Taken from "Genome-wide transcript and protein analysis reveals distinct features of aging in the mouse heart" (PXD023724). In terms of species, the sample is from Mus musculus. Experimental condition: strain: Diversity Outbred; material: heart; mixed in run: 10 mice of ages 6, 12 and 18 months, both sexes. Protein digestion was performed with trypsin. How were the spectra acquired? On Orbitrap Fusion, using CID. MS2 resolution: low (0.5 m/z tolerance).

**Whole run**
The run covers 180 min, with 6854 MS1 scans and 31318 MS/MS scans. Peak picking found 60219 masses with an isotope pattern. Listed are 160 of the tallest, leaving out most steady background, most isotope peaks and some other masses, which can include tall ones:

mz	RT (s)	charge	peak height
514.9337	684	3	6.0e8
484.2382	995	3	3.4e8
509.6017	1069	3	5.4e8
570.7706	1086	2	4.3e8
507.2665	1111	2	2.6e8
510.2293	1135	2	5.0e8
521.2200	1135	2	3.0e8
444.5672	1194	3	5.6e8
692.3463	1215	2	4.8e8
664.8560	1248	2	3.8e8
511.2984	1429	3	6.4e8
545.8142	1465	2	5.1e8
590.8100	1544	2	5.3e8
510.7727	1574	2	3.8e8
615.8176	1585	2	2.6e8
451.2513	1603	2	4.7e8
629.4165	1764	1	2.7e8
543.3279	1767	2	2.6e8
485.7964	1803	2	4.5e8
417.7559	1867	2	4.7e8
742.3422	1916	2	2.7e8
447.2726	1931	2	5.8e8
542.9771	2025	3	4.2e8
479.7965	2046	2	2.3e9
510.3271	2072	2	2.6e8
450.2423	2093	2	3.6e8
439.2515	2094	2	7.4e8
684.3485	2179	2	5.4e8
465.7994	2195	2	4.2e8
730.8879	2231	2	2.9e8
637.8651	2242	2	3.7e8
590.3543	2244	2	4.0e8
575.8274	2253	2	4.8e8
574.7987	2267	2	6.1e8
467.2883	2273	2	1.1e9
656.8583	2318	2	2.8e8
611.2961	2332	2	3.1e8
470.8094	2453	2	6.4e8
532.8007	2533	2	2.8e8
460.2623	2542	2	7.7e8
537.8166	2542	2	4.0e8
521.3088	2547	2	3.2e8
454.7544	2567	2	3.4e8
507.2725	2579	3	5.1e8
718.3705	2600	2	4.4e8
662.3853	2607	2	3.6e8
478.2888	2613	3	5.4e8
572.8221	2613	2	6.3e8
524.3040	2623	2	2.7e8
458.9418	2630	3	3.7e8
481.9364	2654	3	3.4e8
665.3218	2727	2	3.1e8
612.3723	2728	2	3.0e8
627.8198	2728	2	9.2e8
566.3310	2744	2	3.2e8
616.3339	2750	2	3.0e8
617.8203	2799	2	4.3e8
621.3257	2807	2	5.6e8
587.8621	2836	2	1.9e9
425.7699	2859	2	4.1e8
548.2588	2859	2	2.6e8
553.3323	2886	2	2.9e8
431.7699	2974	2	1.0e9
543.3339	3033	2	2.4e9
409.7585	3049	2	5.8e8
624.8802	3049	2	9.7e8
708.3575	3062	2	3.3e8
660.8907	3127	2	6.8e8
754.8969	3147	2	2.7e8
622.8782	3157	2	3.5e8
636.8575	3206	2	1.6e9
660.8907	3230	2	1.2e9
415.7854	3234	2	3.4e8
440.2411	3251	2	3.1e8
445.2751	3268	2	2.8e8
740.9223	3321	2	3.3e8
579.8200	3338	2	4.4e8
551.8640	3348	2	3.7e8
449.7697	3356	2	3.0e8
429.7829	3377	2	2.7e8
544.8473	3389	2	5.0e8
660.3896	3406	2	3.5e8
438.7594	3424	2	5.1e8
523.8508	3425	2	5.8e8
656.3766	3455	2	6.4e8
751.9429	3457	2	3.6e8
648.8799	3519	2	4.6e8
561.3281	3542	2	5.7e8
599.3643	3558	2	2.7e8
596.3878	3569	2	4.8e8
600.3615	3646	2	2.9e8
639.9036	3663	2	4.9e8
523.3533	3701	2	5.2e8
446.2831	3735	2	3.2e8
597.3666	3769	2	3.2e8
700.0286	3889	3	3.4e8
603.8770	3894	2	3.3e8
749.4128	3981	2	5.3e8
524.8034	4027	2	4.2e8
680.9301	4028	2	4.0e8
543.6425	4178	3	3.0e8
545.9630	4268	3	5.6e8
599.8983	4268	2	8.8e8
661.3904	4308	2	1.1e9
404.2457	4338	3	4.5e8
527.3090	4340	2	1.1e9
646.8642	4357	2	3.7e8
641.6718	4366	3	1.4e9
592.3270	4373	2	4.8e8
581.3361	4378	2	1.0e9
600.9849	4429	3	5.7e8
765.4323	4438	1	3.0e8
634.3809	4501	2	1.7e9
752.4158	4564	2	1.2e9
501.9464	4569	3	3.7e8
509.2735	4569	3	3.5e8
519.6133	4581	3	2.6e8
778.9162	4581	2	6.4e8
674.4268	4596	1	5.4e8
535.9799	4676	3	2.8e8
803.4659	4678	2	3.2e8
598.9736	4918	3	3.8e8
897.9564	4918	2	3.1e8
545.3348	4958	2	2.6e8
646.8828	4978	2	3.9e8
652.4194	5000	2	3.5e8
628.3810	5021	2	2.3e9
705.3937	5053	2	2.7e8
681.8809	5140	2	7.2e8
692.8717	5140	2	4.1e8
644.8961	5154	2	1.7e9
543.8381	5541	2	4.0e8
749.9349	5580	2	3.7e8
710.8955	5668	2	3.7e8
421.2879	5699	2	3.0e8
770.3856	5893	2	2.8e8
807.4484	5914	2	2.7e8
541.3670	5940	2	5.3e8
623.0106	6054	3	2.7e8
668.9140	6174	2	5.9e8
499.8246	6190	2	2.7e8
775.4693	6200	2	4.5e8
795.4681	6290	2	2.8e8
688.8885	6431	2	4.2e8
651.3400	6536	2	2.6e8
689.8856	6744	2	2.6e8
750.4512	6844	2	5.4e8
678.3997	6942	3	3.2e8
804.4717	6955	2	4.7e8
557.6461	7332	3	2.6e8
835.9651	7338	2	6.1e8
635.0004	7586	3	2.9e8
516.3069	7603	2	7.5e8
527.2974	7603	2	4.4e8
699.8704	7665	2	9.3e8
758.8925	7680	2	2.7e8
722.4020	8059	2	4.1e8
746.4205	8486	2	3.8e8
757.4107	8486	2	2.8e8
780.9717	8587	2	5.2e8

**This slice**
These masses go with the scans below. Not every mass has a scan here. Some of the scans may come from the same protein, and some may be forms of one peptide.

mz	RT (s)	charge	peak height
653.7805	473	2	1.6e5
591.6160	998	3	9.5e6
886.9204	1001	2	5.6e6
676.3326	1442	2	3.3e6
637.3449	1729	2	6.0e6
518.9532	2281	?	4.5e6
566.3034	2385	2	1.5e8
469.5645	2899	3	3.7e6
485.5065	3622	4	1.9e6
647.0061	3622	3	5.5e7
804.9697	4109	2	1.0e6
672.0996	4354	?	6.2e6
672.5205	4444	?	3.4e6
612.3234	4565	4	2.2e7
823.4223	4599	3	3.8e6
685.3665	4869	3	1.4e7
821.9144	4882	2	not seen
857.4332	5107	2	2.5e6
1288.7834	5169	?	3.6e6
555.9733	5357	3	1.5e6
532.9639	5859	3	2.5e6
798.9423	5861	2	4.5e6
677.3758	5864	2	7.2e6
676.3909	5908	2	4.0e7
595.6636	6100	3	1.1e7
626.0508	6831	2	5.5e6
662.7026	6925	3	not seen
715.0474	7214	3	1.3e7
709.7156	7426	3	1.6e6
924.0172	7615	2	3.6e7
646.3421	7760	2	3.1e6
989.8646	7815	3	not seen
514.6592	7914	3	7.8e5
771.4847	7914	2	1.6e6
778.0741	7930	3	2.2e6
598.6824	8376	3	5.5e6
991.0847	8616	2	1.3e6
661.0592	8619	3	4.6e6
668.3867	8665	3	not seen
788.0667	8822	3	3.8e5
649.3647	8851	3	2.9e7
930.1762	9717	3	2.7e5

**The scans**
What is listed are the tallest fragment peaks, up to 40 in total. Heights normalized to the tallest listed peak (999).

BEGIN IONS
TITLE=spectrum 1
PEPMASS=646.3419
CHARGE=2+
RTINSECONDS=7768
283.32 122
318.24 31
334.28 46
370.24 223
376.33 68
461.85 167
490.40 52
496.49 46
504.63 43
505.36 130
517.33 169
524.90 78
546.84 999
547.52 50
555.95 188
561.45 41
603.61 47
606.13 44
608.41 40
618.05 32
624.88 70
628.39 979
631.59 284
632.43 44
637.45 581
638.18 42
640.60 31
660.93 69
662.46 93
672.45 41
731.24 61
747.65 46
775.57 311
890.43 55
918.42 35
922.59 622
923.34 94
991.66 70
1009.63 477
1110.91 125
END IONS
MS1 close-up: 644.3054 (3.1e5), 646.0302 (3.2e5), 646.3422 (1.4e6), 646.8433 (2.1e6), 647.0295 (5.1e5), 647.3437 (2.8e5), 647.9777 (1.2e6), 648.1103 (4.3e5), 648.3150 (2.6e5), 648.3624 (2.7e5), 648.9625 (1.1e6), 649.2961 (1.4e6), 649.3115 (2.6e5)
Interpreted peaks: 283.32 is y(2), 370.24 is y(3), 517.33 is y(4), 490.40 is b(2), 561.45 is b(3), 662.46 is b(4), 775.57 is b(5), 922.59 is b(6), 1009.63 is b(7), 991.66 is b(7)-H2O, 637.45 is parent-H2O++
Likeliest peptide: (tmt)-LM(ox)ATLFSTY
Conf.: 0.99
Source protein: Myosin-6 (Myh6, Q02566)

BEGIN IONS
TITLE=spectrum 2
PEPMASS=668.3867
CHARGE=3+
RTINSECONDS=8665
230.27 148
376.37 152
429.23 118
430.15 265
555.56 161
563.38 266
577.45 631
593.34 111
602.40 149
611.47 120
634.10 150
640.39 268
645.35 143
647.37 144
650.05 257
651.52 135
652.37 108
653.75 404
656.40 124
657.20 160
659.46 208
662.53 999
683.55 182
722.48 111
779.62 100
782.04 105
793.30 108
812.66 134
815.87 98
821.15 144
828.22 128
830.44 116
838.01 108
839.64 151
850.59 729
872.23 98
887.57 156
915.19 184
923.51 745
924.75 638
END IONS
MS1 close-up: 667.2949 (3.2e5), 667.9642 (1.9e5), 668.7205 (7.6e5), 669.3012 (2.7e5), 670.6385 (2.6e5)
Interpreted peaks: 640.39 is y(6), 850.59 is y(8), 611.47 is y(11)++, 838.01 is y(15)++, 555.56 is b(3), 683.55 is b(4), 839.64 is b(6), 577.45 is b(8)++, 779.62 is b(12)++, 915.19 is b(15)++, 821.15 is b(13)-H2O++, 662.53 is parent-H2O+++
Likeliest peptide: (tmt)-VLIQVGYEPLPPTIGR and a sodium ion in place of a proton (+21.982 Da), position not fixed by the fragments
Conf.: 0.40
Source protein: Mitochondrial carrier homolog 2 (Mtch2, Q791V5), if the peptide is right

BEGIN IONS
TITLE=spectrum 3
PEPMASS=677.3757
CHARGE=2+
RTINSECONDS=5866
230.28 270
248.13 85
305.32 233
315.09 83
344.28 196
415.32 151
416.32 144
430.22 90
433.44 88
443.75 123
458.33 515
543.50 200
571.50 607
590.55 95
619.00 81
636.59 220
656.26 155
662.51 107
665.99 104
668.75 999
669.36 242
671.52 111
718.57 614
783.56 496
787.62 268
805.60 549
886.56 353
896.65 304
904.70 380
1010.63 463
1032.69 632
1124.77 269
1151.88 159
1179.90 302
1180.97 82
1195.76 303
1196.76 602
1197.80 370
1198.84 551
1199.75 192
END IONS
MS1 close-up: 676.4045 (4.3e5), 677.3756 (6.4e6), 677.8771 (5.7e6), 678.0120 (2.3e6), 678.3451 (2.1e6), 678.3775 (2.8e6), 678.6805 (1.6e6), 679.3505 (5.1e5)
Interpreted peaks: 636.59 is y(5), 783.56 is y(6), 896.65 is y(7), 1010.63 is y(8), 344.28 is b(1), 458.33 is b(2), 571.50 is b(3), 718.57 is b(4), 805.60 is b(5), 904.70 is b(6), 1032.69 is b(7), 1179.90 is b(8), 305.32 is y(2)-NH3, 433.44 is y(3)-NH3, 787.62 is b(5)-H2O, 543.50 is a(3), 668.75 is parent-H2O++, 669.36 is parent-NH3++, 1180.97 is b(8) isotope
Likeliest peptide: (tmt)-NNLFSVQFR
Conf.: 0.99
Source protein: Presequence protease, mitochondrial (Pitrm1, Q8K411)

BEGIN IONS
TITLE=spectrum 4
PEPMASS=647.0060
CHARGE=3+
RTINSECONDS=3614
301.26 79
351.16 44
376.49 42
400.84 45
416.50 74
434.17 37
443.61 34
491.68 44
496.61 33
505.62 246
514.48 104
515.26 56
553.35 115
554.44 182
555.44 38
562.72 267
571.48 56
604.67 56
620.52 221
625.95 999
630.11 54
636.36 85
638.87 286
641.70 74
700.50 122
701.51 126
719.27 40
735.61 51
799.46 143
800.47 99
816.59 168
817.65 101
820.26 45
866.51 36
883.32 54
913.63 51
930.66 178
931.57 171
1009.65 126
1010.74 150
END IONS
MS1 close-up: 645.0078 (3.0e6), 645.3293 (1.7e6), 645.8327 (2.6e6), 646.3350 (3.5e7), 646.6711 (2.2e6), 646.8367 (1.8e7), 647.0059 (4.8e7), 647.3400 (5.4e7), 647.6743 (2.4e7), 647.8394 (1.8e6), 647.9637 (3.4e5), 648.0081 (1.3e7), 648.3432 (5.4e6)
Interpreted peaks: 416.50 is y(3), 553.35 is y(4), 700.50 is y(5), 799.46 is y(6), 1009.65 is y(8), 562.72 is y(9)++, 820.26 is y(14)++, 301.26 is b(1), 554.44 is b(4), 701.51 is b(5), 816.59 is b(6), 930.66 is b(7), 514.48 is b(8)++, 883.32 is b(14)++, 505.62 is y(8)++ or b(8)-H2O++, 555.44 is b(4) isotope, 817.65 is b(6) isotope
Likeliest peptide: (tmt)-APGVM(ox)DNPLVM(ox)HQLR
Conf.: 0.95
Competing matches: (tmt)-SPGVMDNPLVM(ox)HQLR (prob. 0.05)
Source protein: Myosin-6 (Myh6, Q02566)

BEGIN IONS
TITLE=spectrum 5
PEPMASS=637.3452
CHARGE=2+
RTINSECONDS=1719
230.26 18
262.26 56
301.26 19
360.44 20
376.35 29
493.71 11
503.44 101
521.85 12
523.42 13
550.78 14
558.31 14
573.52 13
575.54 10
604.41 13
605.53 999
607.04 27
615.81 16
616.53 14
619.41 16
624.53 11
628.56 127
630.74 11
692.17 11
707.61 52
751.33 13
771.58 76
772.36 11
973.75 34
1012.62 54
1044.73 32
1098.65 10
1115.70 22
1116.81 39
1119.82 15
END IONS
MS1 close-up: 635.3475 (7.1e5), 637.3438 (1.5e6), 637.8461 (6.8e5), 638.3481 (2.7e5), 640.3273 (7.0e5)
Interpreted peaks: 376.35 is y(1), 523.42 is y(2), 624.53 is y(3), 771.58 is y(4), 973.75 is y(6), 503.44 is b(3), 628.56 is parent-H2O++
Likeliest peptide: (tmt)-ASDM(ox)TFK(tmt)
Conf.: 0.98
Source protein: Myosin-6 (Myh6, Q02566)

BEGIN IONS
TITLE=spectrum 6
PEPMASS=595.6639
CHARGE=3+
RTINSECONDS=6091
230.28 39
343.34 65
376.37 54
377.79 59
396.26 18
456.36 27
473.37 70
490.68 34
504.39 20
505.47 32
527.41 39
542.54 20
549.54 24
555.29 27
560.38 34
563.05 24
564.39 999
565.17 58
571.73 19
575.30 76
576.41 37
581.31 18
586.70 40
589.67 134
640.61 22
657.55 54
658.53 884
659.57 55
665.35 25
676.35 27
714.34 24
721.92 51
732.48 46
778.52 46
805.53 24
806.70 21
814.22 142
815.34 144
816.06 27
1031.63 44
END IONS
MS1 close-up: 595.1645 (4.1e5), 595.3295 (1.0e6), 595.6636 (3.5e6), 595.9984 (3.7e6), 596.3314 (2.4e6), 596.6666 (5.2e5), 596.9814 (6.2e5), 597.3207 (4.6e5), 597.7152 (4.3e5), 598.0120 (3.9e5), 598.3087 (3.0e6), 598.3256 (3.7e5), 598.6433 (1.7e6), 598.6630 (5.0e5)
Interpreted peaks: 376.37 is y(1), 473.37 is y(2), 560.38 is y(3), 732.48 is y(5), 564.39 is y(8)++, 665.35 is y(10)++, 721.92 is y(11)++, 343.34 is b(1), 658.53 is b(4), 805.53 is b(5), 527.41 is b(7)++, 563.05 is b(8)++, 589.67 is parent-H2O+++, 659.57 is b(4) isotope
Likeliest peptide: (tmt)-LISDFPEATSPK(tmt) plus a sodium ion in place of a proton (+21.982 Da), site not determined
Conf.: 0.90
Source protein: Kininogen-1 (Kng1, O08677)

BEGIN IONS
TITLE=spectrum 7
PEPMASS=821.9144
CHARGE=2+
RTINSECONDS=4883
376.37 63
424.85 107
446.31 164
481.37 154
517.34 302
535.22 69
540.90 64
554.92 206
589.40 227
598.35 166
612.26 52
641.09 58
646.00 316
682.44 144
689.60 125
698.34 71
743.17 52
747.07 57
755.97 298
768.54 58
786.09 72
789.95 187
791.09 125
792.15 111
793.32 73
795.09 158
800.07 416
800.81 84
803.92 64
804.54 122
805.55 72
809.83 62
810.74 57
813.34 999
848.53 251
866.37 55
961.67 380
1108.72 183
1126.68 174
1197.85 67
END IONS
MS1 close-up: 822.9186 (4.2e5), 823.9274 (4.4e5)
Interpreted peaks: 535.22 is y(5), 682.44 is y(6), 1126.68 is y(10), 446.31 is b(2), 517.34 is b(3), 848.53 is b(6), 424.85 is b(6)++, 961.67 is b(7), 481.37 is b(7)++, 1108.72 is b(8), 598.35 is b(9)++, 755.97 is b(12)++, 646.00 is b(10)-H2O++, 554.92 is b(8)++ or y(10)-H2O++, 813.34 is parent-H2O++
Likeliest peptide: (tmt)-SEAPPHIFSISDN
Conf.: 0.99
Source protein: Myosin-6 (Myh6, Q02566) (or a close relative)

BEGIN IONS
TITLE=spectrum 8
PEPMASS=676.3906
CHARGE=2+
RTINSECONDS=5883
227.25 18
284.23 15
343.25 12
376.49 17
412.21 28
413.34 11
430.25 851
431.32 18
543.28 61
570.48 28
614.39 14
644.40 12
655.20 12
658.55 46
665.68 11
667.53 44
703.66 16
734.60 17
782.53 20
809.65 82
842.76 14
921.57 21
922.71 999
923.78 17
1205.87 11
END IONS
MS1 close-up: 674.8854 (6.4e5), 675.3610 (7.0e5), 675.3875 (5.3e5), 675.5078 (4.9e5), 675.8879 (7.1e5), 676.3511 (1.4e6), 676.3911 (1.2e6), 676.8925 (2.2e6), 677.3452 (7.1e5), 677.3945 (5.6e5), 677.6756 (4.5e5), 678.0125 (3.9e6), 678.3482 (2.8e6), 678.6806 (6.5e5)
Interpreted peaks: 430.25 is y(4), 543.28 is y(5), 782.53 is y(8), 570.48 is b(3), 809.65 is b(6), 922.71 is b(7), 1205.87 is b(10), 412.21 is y(4)-H2O, 431.32 is y(4) isotope, 923.78 is b(7) isotope
Likeliest peptide: (tmt)-ILNPAAIPEGQ
Conf.: 0.99
Source protein: Myosin-6 (Myh6, Q02566) (or a close relative)

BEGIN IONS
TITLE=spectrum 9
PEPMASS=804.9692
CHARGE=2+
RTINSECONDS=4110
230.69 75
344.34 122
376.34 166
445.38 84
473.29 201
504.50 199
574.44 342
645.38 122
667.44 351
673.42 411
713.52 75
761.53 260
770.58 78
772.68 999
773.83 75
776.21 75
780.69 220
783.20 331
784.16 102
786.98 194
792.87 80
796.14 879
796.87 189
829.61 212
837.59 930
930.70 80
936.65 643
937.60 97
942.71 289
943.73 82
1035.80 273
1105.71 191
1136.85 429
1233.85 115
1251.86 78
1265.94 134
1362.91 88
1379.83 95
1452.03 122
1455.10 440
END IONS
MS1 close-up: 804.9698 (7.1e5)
Interpreted peaks: 376.34 is y(1), 504.50 is y(2), 667.44 is y(3), 780.69 is y(4), 837.59 is y(5), 936.65 is y(6), 1035.80 is y(7), 1136.85 is y(8), 1265.94 is y(9), 344.34 is b(1), 473.29 is b(2), 574.44 is b(3), 673.42 is b(4), 772.68 is b(5), 829.61 is b(6), 942.71 is b(7), 1105.71 is b(8), 1233.85 is b(9), 445.38 is a(2), 645.38 is a(4), 796.14 is parent-H2O++, 796.87 is parent-NH3++, 773.83 is b(5) isotope, 937.60 is y(6) isotope, 943.73 is b(7) isotope
Likeliest peptide: (tmt)-NETVVGLYQK(tmt)
Conf.: 0.99
Source protein: Myosin-6 (Myh6, Q02566) (or a close relative)

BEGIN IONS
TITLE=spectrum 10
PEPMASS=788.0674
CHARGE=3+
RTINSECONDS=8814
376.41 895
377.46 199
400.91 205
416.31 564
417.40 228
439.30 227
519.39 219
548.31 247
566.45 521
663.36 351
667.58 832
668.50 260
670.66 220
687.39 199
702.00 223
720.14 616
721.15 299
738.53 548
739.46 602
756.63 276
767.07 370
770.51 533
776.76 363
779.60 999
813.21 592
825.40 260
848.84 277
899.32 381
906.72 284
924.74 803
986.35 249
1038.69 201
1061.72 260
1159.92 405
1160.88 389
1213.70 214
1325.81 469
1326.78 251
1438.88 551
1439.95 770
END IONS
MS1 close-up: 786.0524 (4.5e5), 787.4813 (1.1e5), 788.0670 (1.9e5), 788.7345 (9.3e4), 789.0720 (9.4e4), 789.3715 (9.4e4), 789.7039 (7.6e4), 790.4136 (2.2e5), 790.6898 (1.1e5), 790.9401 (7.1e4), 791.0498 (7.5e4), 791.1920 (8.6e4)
Interpreted peaks: none
Likeliest peptide: not identified

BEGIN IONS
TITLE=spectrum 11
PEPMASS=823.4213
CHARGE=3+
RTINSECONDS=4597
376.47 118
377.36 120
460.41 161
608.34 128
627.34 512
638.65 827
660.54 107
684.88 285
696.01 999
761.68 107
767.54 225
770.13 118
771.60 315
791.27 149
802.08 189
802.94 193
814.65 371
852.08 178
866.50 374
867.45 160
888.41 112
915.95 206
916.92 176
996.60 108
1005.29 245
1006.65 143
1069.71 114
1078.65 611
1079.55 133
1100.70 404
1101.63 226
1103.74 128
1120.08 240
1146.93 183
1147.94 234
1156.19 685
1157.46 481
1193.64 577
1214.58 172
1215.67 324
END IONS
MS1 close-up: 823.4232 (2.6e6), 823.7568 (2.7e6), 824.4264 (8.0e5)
Interpreted peaks: 376.47 is y(1), 638.65 is y(3), 684.88 is y(7)++, 802.08 is y(9)++, 1005.29 is y(12)++, 1069.71 is y(13)++, 460.41 is b(2), 866.50 is b(5), 1100.70 is b(7), 1215.67 is b(8), 608.34 is b(8)++, 767.54 is y(4) or b(4), 867.45 is b(5) isotope, 1101.63 is b(7) isotope
Likeliest peptide: (tmt)-TEC(cam)FVPDDK(tmt)EEYVK(tmt) plus a sodium ion in place of a proton (+21.982 Da), site not determined
Conf.: 0.90
Source protein: Myosin-6 (Myh6, Q02566)

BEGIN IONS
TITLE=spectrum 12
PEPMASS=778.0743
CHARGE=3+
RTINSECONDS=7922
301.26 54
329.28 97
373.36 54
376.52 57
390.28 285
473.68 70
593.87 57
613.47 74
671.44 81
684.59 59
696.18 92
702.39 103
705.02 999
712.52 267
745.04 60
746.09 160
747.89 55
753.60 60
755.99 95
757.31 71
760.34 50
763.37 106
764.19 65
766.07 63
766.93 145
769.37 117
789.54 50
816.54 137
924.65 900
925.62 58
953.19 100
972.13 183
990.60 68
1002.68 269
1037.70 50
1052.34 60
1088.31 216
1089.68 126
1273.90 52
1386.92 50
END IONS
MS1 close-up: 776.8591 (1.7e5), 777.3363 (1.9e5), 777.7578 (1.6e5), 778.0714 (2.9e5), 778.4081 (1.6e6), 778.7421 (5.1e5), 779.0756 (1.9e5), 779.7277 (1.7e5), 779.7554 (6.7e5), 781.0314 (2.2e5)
Interpreted peaks: 390.28 is y(3), 816.54 is y(7), 1089.68 is y(9), 1386.92 is y(12), 924.65 is y(16)++, 953.19 is y(17)++, 1002.68 is y(18)++, 329.28 is b(1), 613.47 is b(4), 712.52 is b(5), 972.13 is b(16)++, 753.60 is y(13)-H2O++, 301.26 is a(1), 684.59 is a(5), 702.39 is b(11)++ or y(6)-NH3
Likeliest peptide: (tmt)-VVGQVPDLPSC(cam)LPLTDNTR + a sodium ion in place of a proton (+21.982 Da) (site open)
Conf.: 0.90
Source protein: Protein unc-45 homolog B (Unc45b, Q8CGY6)

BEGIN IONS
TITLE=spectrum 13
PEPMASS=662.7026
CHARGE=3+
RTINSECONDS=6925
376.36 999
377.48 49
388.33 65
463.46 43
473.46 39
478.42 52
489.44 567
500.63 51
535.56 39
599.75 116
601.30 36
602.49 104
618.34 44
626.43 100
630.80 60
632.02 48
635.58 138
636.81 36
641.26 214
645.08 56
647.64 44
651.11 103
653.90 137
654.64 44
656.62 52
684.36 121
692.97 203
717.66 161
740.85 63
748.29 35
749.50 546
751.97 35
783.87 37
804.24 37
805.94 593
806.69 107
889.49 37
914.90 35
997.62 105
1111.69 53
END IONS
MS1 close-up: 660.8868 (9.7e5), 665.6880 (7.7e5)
Interpreted peaks: 376.36 is y(1), 489.44 is y(2), 602.49 is y(3), 717.66 is y(4), 388.33 is b(2), 997.62 is b(7), 1111.69 is b(8), 599.75 is b(9)++, 635.58 is b(10)++, 692.97 is b(11)++, 749.50 is b(12)++, 805.94 is b(13)++, 626.43 is b(10)-H2O++, 377.48 is y(1) isotope
Likeliest peptide: (tmt)-SAYLM(diox)GLNSADLLK(tmt)
Conf.: 0.85
Source protein: Myosin-6 (Myh6, Q02566) (or a close relative)

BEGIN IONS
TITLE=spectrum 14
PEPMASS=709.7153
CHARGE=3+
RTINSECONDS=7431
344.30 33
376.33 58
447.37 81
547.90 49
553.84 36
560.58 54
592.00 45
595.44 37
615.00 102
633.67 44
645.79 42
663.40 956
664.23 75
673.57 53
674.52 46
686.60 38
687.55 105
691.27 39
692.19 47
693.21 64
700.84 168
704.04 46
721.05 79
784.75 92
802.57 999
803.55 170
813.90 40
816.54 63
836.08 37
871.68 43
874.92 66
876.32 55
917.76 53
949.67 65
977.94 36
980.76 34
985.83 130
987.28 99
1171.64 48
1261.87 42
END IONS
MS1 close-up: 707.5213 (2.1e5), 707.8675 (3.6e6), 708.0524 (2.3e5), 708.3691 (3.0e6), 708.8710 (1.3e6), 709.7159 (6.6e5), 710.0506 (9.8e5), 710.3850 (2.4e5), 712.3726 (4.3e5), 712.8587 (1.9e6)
Interpreted peaks: 376.33 is y(1), 447.37 is y(2), 560.58 is y(3), 673.57 is y(4), 802.57 is y(5), 721.05 is y(11)++, 836.08 is y(13)++, 344.30 is b(1), 687.55 is b(4), 816.54 is b(5), 663.40 is b(10)++, 784.75 is b(12)++, 1171.64 is b(9)-NH3, 803.55 is y(5) isotope
Likeliest peptide: (tmt)-NLTEEMAGLDEIIAK(tmt), carrying a sodium ion in place of a proton (+21.982 Da) at an undetermined site
Conf.: 0.90
Source protein: Myosin-6 (Myh6, Q02566)

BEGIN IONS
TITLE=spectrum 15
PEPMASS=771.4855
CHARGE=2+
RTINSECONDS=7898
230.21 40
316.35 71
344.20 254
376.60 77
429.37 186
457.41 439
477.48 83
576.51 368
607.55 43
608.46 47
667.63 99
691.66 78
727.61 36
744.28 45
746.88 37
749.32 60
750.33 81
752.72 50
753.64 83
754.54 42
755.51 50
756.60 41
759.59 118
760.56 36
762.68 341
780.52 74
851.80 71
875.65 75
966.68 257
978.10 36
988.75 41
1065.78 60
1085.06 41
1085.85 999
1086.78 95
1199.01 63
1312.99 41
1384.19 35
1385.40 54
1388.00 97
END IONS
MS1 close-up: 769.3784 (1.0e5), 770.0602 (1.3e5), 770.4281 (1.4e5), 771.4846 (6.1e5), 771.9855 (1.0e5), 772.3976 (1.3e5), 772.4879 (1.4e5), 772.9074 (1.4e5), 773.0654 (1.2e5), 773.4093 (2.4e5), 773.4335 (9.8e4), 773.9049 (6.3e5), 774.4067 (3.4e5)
Interpreted peaks: 376.60 is y(1), 988.75 is y(7), 1085.85 is y(8), 607.55 is y(9)++, 457.41 is b(2), 667.63 is b(4), 780.52 is b(5), 429.37 is a(2), 752.72 is a(5), 1086.78 is y(8) isotope
Likeliest peptide: (tmt)-VQPLLISADK(tmt)
Conf.: 0.99
Source protein: PHD finger protein 21B (Phf21b, Q8C966)

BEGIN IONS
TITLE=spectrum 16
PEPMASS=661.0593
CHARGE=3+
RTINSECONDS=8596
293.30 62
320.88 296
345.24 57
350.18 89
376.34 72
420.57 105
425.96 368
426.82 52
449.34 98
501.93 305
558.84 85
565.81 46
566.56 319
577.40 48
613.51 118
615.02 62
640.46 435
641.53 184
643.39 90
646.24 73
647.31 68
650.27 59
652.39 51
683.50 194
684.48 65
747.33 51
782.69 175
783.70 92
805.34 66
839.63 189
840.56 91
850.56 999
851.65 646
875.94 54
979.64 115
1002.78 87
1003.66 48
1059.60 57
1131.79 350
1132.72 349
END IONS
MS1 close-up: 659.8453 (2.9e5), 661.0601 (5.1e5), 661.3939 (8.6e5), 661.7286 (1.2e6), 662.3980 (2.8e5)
Interpreted peaks: 345.24 is y(3), 640.46 is y(6), 320.88 is y(6)++, 850.56 is y(8), 425.96 is y(8)++, 979.64 is y(9), 650.27 is y(12)++, 683.50 is b(4), 782.69 is b(5), 839.63 is b(6), 420.57 is b(6)++, 1002.78 is b(7), 501.93 is b(7)++, 1131.79 is b(8), 566.56 is b(8)++, 615.02 is b(9)++, 641.53 is y(6) isotope, 684.48 is b(4) isotope, 783.70 is b(5) isotope, 840.56 is b(6) isotope, 851.65 is y(8) isotope, 1003.66 is b(7) isotope
Likeliest peptide: (tmt)-VLIQVGYEPLPPTIGR
Conf.: 0.90
Source protein: Mitochondrial carrier homolog 2 (Mtch2, Q791V5)

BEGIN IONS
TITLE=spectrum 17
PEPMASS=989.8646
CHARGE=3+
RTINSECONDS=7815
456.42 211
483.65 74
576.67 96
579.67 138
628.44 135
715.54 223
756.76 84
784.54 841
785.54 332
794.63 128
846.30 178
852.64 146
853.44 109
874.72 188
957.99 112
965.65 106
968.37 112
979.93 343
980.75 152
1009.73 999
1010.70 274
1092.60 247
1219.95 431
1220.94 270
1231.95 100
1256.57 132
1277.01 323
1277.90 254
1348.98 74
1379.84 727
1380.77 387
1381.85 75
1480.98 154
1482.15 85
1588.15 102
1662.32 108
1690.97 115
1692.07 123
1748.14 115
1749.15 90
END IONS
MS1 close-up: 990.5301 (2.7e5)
Interpreted peaks: 456.42 is y(4), 628.44 is y(6), 715.54 is y(7), 852.64 is y(8), 965.65 is y(9), 483.65 is y(9)++, 1379.84 is y(13), 1480.98 is y(14), 1690.97 is y(16), 846.30 is y(16)++, 1748.14 is y(17), 874.72 is y(17)++, 979.93 is y(19)++, 784.54 is b(6), 1009.73 is b(8), 1219.95 is b(10), 1277.01 is b(11), 1588.15 is b(14), 794.63 is b(14)++, 1256.57 is b(23)++, 785.54 is b(6) isotope, 1010.70 is b(8) isotope, 1220.94 is b(10) isotope, 1277.90 is b(11) isotope, 1380.77 is y(13) isotope, 1482.15 is y(14) isotope, 1692.07 is y(16) isotope, 1749.15 is y(17) isotope
Likeliest peptide: (tmt)-LSSGPLPQPLGPLTPDSDIHSGDALPR via the M+1 peak
Conf.: 0.90
Source protein: Myosin light chain kinase 3 (Mylk3, Q3UIZ8)

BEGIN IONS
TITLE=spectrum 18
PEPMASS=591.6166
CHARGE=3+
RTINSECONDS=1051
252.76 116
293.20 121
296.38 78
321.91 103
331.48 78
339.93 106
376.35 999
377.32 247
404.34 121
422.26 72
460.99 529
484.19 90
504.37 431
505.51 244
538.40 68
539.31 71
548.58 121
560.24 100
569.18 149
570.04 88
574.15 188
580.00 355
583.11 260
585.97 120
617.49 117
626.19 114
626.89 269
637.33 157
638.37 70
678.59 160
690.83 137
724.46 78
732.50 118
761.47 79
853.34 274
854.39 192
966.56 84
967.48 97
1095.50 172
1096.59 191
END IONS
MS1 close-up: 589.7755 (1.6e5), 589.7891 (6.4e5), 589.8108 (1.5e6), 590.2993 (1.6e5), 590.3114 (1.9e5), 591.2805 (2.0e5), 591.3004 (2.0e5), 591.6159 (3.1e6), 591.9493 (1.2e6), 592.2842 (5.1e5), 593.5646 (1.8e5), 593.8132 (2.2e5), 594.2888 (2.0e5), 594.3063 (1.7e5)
Interpreted peaks: 376.35 is y(1), 504.37 is y(2), 252.76 is y(2)++, 296.38 is y(3)++, 678.59 is y(4), 339.93 is y(4)++, 460.99 is y(6)++, 569.18 is y(8)++, 293.20 is b(2), 422.26 is b(3), 637.33 is b(5), 724.46 is b(6), 853.34 is b(7), 966.56 is b(8), 484.19 is b(8)++, 1095.50 is b(9), 548.58 is b(9)++, 539.31 is b(9)-H2O++, 404.34 is y(5)++ or b(3)-H2O, 585.97 is parent-H2O+++, 377.32 is y(1) isotope, 638.37 is b(5) isotope, 854.39 is b(7) isotope
Likeliest peptide: YEESQSELESSQK(tmt)
Conf.: 0.99
Source protein: Myosin-6 (Myh6, Q02566) (or a close relative)

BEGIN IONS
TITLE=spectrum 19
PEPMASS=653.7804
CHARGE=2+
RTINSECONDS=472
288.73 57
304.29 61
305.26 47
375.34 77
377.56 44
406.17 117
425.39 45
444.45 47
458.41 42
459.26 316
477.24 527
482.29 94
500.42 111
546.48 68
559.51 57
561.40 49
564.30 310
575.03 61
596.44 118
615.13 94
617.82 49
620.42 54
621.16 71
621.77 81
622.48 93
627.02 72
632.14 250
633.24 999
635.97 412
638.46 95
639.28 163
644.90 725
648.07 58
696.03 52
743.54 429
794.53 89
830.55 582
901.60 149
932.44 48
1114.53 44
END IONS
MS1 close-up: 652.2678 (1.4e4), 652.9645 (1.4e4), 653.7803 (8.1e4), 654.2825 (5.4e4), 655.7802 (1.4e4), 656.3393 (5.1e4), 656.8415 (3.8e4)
Interpreted peaks: 304.29 is y(2), 375.34 is y(3), 743.54 is y(7), 830.55 is y(8), 901.60 is y(9), 406.17 is b(3), 477.24 is b(4), 564.30 is b(5), 932.44 is b(9), 444.45 is y(4)-H2O, 638.46 is y(6)-H2O, 459.26 is b(4)-H2O, 1114.53 is b(11)-H2O, 644.90 is parent-H2O++
Likeliest peptide: (ac)-M(ox)DTASSPPSAER
Conf.: 0.99
Source protein: Potassium voltage-gated channel subfamily KQT member 1 (Kcnq1, P97414)

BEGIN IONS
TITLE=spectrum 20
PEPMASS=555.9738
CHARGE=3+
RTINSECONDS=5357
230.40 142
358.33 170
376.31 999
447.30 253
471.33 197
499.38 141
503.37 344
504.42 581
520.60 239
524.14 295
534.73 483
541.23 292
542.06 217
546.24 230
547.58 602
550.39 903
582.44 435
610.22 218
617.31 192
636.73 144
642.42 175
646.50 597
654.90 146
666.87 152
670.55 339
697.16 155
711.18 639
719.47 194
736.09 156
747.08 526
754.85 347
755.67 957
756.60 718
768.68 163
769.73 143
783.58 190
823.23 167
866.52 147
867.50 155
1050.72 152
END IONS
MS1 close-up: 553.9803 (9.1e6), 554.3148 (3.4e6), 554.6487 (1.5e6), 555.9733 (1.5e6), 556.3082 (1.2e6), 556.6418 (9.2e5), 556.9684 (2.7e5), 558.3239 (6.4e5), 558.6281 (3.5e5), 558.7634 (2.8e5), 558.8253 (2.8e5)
Interpreted peaks: 376.31 is y(1), 610.22 is y(3), 654.90 is y(8)++, 471.33 is b(2), 358.33 is b(1) or y(1)-H2O, 520.60 is y(6)++ or b(6)-NH3++, 550.39 is parent-H2O+++
Likeliest peptide: (tmt)-QLREHYM(ox)SK(tmt)
Conf.: 0.35
Competing matches: (tmt)-QLQALSSELAQAR with a sodium ion in place of a proton (+21.982 Da); the site is not settled (prob. 0.20)

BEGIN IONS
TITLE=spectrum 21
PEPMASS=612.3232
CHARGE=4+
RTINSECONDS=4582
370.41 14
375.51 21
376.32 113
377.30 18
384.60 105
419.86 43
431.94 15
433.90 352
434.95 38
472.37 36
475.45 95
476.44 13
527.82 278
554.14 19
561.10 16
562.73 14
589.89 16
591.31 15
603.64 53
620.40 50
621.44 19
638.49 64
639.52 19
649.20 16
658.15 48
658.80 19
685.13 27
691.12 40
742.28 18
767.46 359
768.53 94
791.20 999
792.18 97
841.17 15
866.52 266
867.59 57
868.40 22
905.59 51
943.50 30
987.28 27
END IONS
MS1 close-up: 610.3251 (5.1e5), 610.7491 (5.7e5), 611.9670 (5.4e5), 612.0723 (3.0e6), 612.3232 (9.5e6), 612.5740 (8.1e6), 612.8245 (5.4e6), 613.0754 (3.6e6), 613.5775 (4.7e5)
Against scan 11, this peptide measures about 21.98 Da lighter. The peaks in common include scan 11's b(5), y(1), y(3) and y(7)++. Moved by the same mass, divided by the ion's charge: scan 11's y(9)++ to 791.20.
Interpreted peaks: 376.32 is y(1), 475.45 is y(2), 638.49 is y(3), 685.13 is y(7)++, 791.20 is y(9)++, 527.82 is y(9)+++, 620.40 is b(3), 866.52 is b(5), 433.90 is b(5)++, 384.60 is y(4)++ or b(4)++, 767.46 is b(4) or y(4), 377.30 is y(1) isotope, 476.44 is y(2) isotope, 621.44 is b(3) isotope, 639.52 is y(3) isotope, 867.59 is b(5) isotope
Likeliest peptide: (tmt)-TEC(cam)FVPDDK(tmt)EEYVK(tmt)
Conf.: 0.99
Source protein: Myosin-6 (Myh6, Q02566)

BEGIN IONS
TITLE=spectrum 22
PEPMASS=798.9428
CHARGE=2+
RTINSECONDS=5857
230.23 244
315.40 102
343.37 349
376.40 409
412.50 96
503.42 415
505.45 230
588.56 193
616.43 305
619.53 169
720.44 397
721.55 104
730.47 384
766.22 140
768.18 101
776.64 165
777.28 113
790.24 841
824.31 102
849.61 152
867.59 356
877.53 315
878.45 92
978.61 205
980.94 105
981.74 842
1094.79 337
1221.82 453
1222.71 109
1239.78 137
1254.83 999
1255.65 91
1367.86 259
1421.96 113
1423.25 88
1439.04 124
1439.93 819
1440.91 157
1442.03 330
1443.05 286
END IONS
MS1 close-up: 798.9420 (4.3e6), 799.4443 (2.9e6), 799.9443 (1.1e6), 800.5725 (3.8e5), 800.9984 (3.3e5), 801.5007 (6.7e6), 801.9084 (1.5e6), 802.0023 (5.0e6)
Interpreted peaks: 376.40 is y(1), 505.45 is y(2), 619.53 is y(3), 720.44 is y(4), 867.59 is y(5), 981.74 is y(6), 1094.79 is y(7), 1254.83 is y(8), 343.37 is b(1), 503.42 is b(2), 616.43 is b(3), 730.47 is b(4), 877.53 is b(5), 978.61 is b(6), 1221.82 is b(8), 315.40 is a(1), 588.56 is a(3), 849.61 is y(5)-H2O or a(5), 790.24 is parent-H2O++, 721.55 is y(4) isotope, 878.45 is b(5) isotope, 1222.71 is b(8) isotope, 1255.65 is y(8) isotope
Likeliest peptide: (tmt)-LC(cam)INFTNEK(tmt)
Conf.: 0.99
Source protein: Myosin-6 (Myh6, Q02566) (or a close relative)

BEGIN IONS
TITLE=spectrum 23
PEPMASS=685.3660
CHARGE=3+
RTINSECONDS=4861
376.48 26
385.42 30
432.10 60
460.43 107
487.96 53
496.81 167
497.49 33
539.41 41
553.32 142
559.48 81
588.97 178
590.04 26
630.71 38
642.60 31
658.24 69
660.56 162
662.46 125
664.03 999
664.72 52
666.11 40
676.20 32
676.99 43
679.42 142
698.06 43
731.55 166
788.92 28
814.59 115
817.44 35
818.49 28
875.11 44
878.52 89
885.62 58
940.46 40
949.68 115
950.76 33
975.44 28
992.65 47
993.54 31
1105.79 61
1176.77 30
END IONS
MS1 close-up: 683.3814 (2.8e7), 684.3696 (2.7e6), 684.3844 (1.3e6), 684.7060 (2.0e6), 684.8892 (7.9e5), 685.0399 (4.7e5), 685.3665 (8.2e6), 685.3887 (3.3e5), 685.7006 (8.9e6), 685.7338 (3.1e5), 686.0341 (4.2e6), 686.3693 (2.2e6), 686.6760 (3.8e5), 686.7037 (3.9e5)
Interpreted peaks: 658.24 is y(6), 497.49 is y(9)++, 662.46 is y(12)++, 940.46 is b(15)++, 975.44 is y(9)-H2O, 679.42 is parent-H2O+++
Likeliest peptide: (tmt)-MELQSRSEALAVELAR plus a sodium ion in place of a proton (+21.982 Da), site not determined
Conf.: 0.40
Competing matches: (tmt)-FSGSSLALGLGSASASAWR (prob. 0.20)
Source protein: PHD finger protein 21B (Phf21b, Q8C966), if the peptide is right

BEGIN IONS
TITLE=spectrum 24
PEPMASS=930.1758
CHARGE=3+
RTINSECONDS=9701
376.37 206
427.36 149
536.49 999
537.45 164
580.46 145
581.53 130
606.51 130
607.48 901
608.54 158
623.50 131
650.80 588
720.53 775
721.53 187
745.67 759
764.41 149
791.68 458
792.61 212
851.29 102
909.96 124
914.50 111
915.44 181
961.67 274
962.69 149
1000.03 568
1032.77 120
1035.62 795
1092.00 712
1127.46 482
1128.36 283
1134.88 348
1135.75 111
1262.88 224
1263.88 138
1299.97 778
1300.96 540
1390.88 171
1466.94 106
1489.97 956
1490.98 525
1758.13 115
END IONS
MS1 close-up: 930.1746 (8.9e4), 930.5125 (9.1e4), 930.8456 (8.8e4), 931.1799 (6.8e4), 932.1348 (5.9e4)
Interpreted peaks: 376.37 is y(1), 536.49 is y(2), 607.48 is y(3), 720.53 is y(4), 791.68 is y(5), 961.67 is y(7), 1032.77 is y(8), 1299.97 is y(11), 650.80 is y(11)++, 764.41 is y(13)++, 1134.88 is b(9), 1262.88 is b(11), 1390.88 is b(12), 1489.97 is b(13), 745.67 is b(13)++, 914.50 is b(17)++, 1000.03 is b(19)++, 1092.00 is b(21)++, 1127.46 is b(22)++, 537.45 is y(2) isotope, 608.54 is y(3) isotope, 721.53 is y(4) isotope, 792.61 is y(5) isotope, 1135.75 is b(9) isotope, 1263.88 is b(11) isotope, 1300.96 is y(11) isotope, 1490.98 is b(13) isotope
Likeliest peptide: (tmt)-NFYGGN(-nh3)GIVGAQVPLGAGIALAC(cam)K(tmt)
Conf.: 0.35
Competing matches: (tmt)-N(-nh3)FYGGNGIVGAQVPLGAGIALAC(cam)K(tmt) (prob. 0.35)
Source protein: Pyruvate dehydrogenase E1 component subunit alpha, somatic form, mitochondrial (Pdha1, P35486), if the peptide is right

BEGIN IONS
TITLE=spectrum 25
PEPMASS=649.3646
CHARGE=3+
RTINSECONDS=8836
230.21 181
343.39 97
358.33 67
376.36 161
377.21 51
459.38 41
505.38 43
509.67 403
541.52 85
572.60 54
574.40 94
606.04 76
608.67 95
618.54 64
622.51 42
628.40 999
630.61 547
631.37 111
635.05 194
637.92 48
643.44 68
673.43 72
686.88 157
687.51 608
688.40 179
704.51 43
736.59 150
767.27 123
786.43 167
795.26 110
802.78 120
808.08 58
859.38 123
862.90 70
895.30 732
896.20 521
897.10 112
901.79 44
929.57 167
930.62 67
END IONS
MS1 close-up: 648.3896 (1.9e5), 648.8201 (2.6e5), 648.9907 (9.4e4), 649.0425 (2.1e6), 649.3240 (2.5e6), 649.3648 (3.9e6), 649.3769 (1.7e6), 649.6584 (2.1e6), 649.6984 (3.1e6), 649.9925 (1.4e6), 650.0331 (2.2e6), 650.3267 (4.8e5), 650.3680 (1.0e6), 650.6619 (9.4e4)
Interpreted peaks: none
Likeliest peptide: no peptide assigned

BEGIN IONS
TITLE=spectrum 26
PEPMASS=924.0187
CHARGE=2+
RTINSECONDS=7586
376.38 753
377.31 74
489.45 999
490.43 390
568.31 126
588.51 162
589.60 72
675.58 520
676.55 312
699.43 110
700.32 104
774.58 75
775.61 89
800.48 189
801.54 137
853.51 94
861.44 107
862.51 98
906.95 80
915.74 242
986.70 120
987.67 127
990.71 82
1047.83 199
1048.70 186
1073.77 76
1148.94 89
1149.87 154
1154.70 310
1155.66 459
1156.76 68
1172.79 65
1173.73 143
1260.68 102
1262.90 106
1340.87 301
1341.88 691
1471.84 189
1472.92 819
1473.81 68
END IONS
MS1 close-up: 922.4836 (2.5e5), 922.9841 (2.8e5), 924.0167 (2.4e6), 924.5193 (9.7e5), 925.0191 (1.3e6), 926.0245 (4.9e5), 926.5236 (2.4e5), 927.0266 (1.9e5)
Interpreted peaks: none
Likeliest peptide: no confident match

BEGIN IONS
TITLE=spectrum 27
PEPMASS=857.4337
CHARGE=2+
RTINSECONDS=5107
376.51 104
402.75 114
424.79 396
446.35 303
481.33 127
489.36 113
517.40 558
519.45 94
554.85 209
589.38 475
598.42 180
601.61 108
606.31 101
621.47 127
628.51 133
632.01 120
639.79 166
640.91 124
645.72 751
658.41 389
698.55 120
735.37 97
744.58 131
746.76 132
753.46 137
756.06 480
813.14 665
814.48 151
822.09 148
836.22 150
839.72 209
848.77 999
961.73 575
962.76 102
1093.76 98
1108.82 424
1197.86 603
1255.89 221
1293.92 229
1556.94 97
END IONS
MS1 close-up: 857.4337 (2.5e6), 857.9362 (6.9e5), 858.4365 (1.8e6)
Against scan 7, the neutral mass is about 71.04 Da heavier. Shared peaks include scan 7's b(2), b(3), b(7), b(8), b(9)++ and b(12)++. Shifted by that mass: that scan's y(5) to 606.31 (y(6) here), y(6) to 753.46 (y(7) here), y(10) to 1197.86 (y(11) here).
Interpreted peaks: 519.45 is y(5), 606.31 is y(6), 753.46 is y(7), 1197.86 is y(11), 446.35 is b(2), 517.40 is b(3), 961.73 is b(7), 1108.82 is b(8), 598.42 is b(9)++, 698.55 is b(11)++, 756.06 is b(12)++, 813.14 is b(13)++, 489.36 is a(3), 848.77 is parent-H2O++, 962.76 is b(7) isotope
Likeliest peptide: (tmt)-SEAPPHIFSISDNA
Conf.: 0.99
Source protein: Myosin-6 (Myh6, Q02566) (or a close relative)

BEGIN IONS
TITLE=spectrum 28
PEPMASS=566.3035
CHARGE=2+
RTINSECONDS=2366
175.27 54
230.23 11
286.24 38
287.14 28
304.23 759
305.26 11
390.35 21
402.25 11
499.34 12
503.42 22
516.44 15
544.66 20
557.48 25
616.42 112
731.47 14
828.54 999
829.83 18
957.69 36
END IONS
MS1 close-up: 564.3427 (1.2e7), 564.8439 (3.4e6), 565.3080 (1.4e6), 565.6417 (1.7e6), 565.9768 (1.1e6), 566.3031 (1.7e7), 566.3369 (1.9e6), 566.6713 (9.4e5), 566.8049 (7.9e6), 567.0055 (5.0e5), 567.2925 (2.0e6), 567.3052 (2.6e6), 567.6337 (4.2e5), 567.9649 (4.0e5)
Interpreted peaks: 175.27 is y(1), 304.23 is y(2), 390.35 is b(1), 503.42 is b(2), 616.42 is b(3), 828.54 is b(5), 957.69 is b(6), 286.24 is y(2)-H2O, 402.25 is y(3)-NH3, 499.34 is y(4)-NH3, 557.48 is parent-H2O++
Likeliest peptide: (tmt)-C(cam)IIPN(deam)ER
Conf.: 0.99
Source protein: Myosin-6 (Myh6, Q02566)

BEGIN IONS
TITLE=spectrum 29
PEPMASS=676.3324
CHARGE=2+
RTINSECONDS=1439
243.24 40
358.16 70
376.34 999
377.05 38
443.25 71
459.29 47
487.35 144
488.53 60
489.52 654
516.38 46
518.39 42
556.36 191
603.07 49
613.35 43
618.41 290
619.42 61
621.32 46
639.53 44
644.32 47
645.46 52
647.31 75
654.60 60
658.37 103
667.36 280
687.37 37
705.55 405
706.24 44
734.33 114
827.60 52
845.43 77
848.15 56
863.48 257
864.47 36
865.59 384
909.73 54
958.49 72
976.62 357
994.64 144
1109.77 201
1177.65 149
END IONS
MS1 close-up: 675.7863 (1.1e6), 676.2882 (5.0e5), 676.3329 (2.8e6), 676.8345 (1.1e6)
Interpreted peaks: 376.34 is y(1), 489.52 is y(2), 618.41 is y(3), 705.55 is y(4), 865.59 is y(5), 994.64 is y(6), 1109.77 is y(7), 243.24 is b(2), 358.16 is b(3), 487.35 is b(4), 647.31 is b(5), 734.33 is b(6), 863.48 is b(7), 976.62 is b(8), 845.43 is b(7)-H2O, 958.49 is b(8)-H2O, 459.29 is a(4), 667.36 is parent-H2O++, 488.53 is b(4) isotope, 864.47 is b(7) isotope
Likeliest peptide: LEDEC(cam)SELK(tmt)
Conf.: 0.99
Source protein: Myosin-6 (Myh6, Q02566) (or a close relative)

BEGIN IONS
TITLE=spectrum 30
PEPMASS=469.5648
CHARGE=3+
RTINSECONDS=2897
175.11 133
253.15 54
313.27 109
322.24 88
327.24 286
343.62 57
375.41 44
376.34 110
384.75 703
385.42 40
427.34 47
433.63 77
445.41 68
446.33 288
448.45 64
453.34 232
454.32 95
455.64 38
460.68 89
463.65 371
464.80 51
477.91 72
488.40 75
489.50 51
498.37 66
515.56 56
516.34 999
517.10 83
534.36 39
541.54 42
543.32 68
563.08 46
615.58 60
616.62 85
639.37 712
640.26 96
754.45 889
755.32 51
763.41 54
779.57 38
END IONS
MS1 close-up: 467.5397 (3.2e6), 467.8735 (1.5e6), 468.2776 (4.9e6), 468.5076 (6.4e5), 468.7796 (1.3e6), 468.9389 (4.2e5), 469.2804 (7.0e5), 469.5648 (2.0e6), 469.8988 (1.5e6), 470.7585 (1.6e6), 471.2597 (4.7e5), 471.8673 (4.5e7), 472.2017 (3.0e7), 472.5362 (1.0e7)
Interpreted peaks: 175.11 is y(1), 322.24 is y(2), 453.34 is y(3), 639.37 is y(4), 754.45 is y(5), 446.33 is y(6)++, 445.41 is b(3), 516.34 is b(4), 327.24 is b(5)++, 384.75 is b(6)++, 477.91 is b(7)++, 543.32 is b(8)++, 616.62 is b(9)++, 427.34 is b(3)-H2O, 498.37 is b(4)-H2O, 463.65 is parent-H2O+++, 454.32 is y(3) isotope, 640.26 is y(4) isotope, 755.32 is y(5) isotope
Likeliest peptide: (tmt)-GASAHDWMFR
Conf.: 0.99
Source protein: Branched-chain-amino-acid aminotransferase, mitochondrial (Bcat2, O35855)

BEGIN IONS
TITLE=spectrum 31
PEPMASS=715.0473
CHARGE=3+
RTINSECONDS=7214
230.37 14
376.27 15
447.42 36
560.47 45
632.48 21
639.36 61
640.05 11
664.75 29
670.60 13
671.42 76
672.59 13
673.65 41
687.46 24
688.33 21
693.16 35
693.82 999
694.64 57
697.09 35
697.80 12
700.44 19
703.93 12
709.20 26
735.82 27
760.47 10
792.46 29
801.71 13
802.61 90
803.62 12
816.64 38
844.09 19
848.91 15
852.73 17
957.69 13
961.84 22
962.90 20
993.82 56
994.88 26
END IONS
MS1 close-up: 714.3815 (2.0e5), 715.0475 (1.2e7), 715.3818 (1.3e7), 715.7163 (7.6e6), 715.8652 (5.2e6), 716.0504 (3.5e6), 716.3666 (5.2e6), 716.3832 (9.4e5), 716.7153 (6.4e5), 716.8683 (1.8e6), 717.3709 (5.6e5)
Interpreted peaks: none
Likeliest peptide: unidentified

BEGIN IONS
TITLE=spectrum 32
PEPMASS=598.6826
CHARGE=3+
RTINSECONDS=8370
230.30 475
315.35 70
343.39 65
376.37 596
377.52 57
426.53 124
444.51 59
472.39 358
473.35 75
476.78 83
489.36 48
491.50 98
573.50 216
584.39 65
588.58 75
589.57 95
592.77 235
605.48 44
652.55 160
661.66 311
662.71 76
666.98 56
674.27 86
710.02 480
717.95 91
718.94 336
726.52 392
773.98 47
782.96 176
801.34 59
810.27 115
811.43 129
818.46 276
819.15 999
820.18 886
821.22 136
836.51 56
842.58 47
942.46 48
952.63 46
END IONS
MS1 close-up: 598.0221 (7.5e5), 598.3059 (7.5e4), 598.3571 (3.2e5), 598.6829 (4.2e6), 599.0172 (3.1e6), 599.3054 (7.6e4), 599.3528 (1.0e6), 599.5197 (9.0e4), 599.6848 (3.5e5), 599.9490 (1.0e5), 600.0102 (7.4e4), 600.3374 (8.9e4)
Interpreted peaks: none
Likeliest peptide: unidentified

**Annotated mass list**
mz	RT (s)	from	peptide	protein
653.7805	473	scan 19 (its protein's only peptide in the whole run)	(ac)-M(ox)DTASSPPSAER	Kcnq1 (rests on one peptide)
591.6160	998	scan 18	YEESQSELESSQK(tmt)	Myh6 (or a close relative)
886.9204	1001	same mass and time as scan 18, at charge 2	YEESQSELESSQK(tmt)	Myh6 (or a close relative)
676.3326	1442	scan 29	LEDEC(cam)SELK(tmt)	Myh6 (or a close relative)
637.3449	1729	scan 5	(tmt)-ASDM(ox)TFK(tmt)	Myh6
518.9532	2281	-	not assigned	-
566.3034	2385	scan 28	(tmt)-C(cam)IIPN(deam)ER	Myh6
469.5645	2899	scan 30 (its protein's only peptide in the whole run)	(tmt)-GASAHDWMFR	Bcat2 (rests on one peptide)
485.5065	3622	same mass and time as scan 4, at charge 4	(tmt)-APGVM(ox)DNPLVM(ox)HQLR	Myh6
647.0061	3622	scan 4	(tmt)-APGVM(ox)DNPLVM(ox)HQLR	Myh6
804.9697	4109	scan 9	(tmt)-NETVVGLYQK(tmt)	Myh6 (or a close relative)
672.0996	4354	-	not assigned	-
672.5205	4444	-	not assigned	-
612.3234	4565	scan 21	(tmt)-TEC(cam)FVPDDK(tmt)EEYVK(tmt)	Myh6
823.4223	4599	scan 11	(tmt)-TEC(cam)FVPDDK(tmt)EEYVK(tmt) and a sodium ion in place of a proton (+21.982 Da), position not fixed by the fragments	Myh6
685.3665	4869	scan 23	(tmt)-MELQSRSEALAVELAR plus a sodium ion in place of a proton (+21.982 Da), site not determined (only a guess)	Phf21b, if the peptide is right
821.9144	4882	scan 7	(tmt)-SEAPPHIFSISDN	Myh6 (or a close relative)
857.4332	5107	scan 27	(tmt)-SEAPPHIFSISDNA	Myh6 (or a close relative)
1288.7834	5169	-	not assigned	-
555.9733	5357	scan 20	(tmt)-QLREHYM(ox)SK(tmt) (only a guess)	-
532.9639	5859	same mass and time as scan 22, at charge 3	(tmt)-LC(cam)INFTNEK(tmt)	Myh6 (or a close relative)
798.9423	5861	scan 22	(tmt)-LC(cam)INFTNEK(tmt)	Myh6 (or a close relative)
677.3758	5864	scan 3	(tmt)-NNLFSVQFR	Pitrm1
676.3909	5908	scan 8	(tmt)-ILNPAAIPEGQ	Myh6 (or a close relative)
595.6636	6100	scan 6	(tmt)-LISDFPEATSPK(tmt) with a sodium ion in place of a proton (+21.982 Da) (unlocalised)	Kng1
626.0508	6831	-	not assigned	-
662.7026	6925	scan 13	(tmt)-SAYLM(diox)GLNSADLLK(tmt)	Myh6 (or a close relative)
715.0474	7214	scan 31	not assigned	-
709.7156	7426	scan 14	(tmt)-NLTEEMAGLDEIIAK(tmt) with a sodium ion in place of a proton (+21.982 Da) (unlocalised)	Myh6
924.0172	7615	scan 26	not assigned	-
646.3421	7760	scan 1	(tmt)-LM(ox)ATLFSTY	Myh6
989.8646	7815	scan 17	(tmt)-LSSGPLPQPLGPLTPDSDIHSGDALPR via the M+1 peak	Mylk3
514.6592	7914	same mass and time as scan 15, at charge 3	(tmt)-VQPLLISADK(tmt)	Phf21b
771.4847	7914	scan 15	(tmt)-VQPLLISADK(tmt)	Phf21b
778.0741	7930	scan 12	(tmt)-VVGQVPDLPSC(cam)LPLTDNTR and a sodium ion in place of a proton (+21.982 Da), position not fixed by the fragments	Unc45b
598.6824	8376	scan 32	not assigned	-
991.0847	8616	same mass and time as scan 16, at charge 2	(tmt)-VLIQVGYEPLPPTIGR	Mtch2
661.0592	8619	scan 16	(tmt)-VLIQVGYEPLPPTIGR	Mtch2
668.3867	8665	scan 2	(tmt)-VLIQVGYEPLPPTIGR and a sodium ion in place of a proton (+21.982 Da), position not fixed by the fragments (only a guess)	Mtch2, if the peptide is right
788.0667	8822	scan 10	not assigned	-
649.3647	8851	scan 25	not assigned	-
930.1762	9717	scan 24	(tmt)-NFYGGN(-nh3)GIVGAQVPLGAGIALAC(cam)K(tmt) (only a guess)	Pdha1, if the peptide is right

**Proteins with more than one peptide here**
- Scans 1, 4, 5, 7, 8, 9, 11, 13, 14, 18, 21, 22, 27, 28 and 29: 14 peptides of Myosin-6 (Myh6, Q02566). These scans cover residues 35-48, 148-161, 385-398, 477-485, 544-550, 603-612, 617-625, 674-680, 682-696, 726-736, 945-953, 979-993 and 1462-1474 of its 1938 residues. 8 of the peptides could also come from a close relative.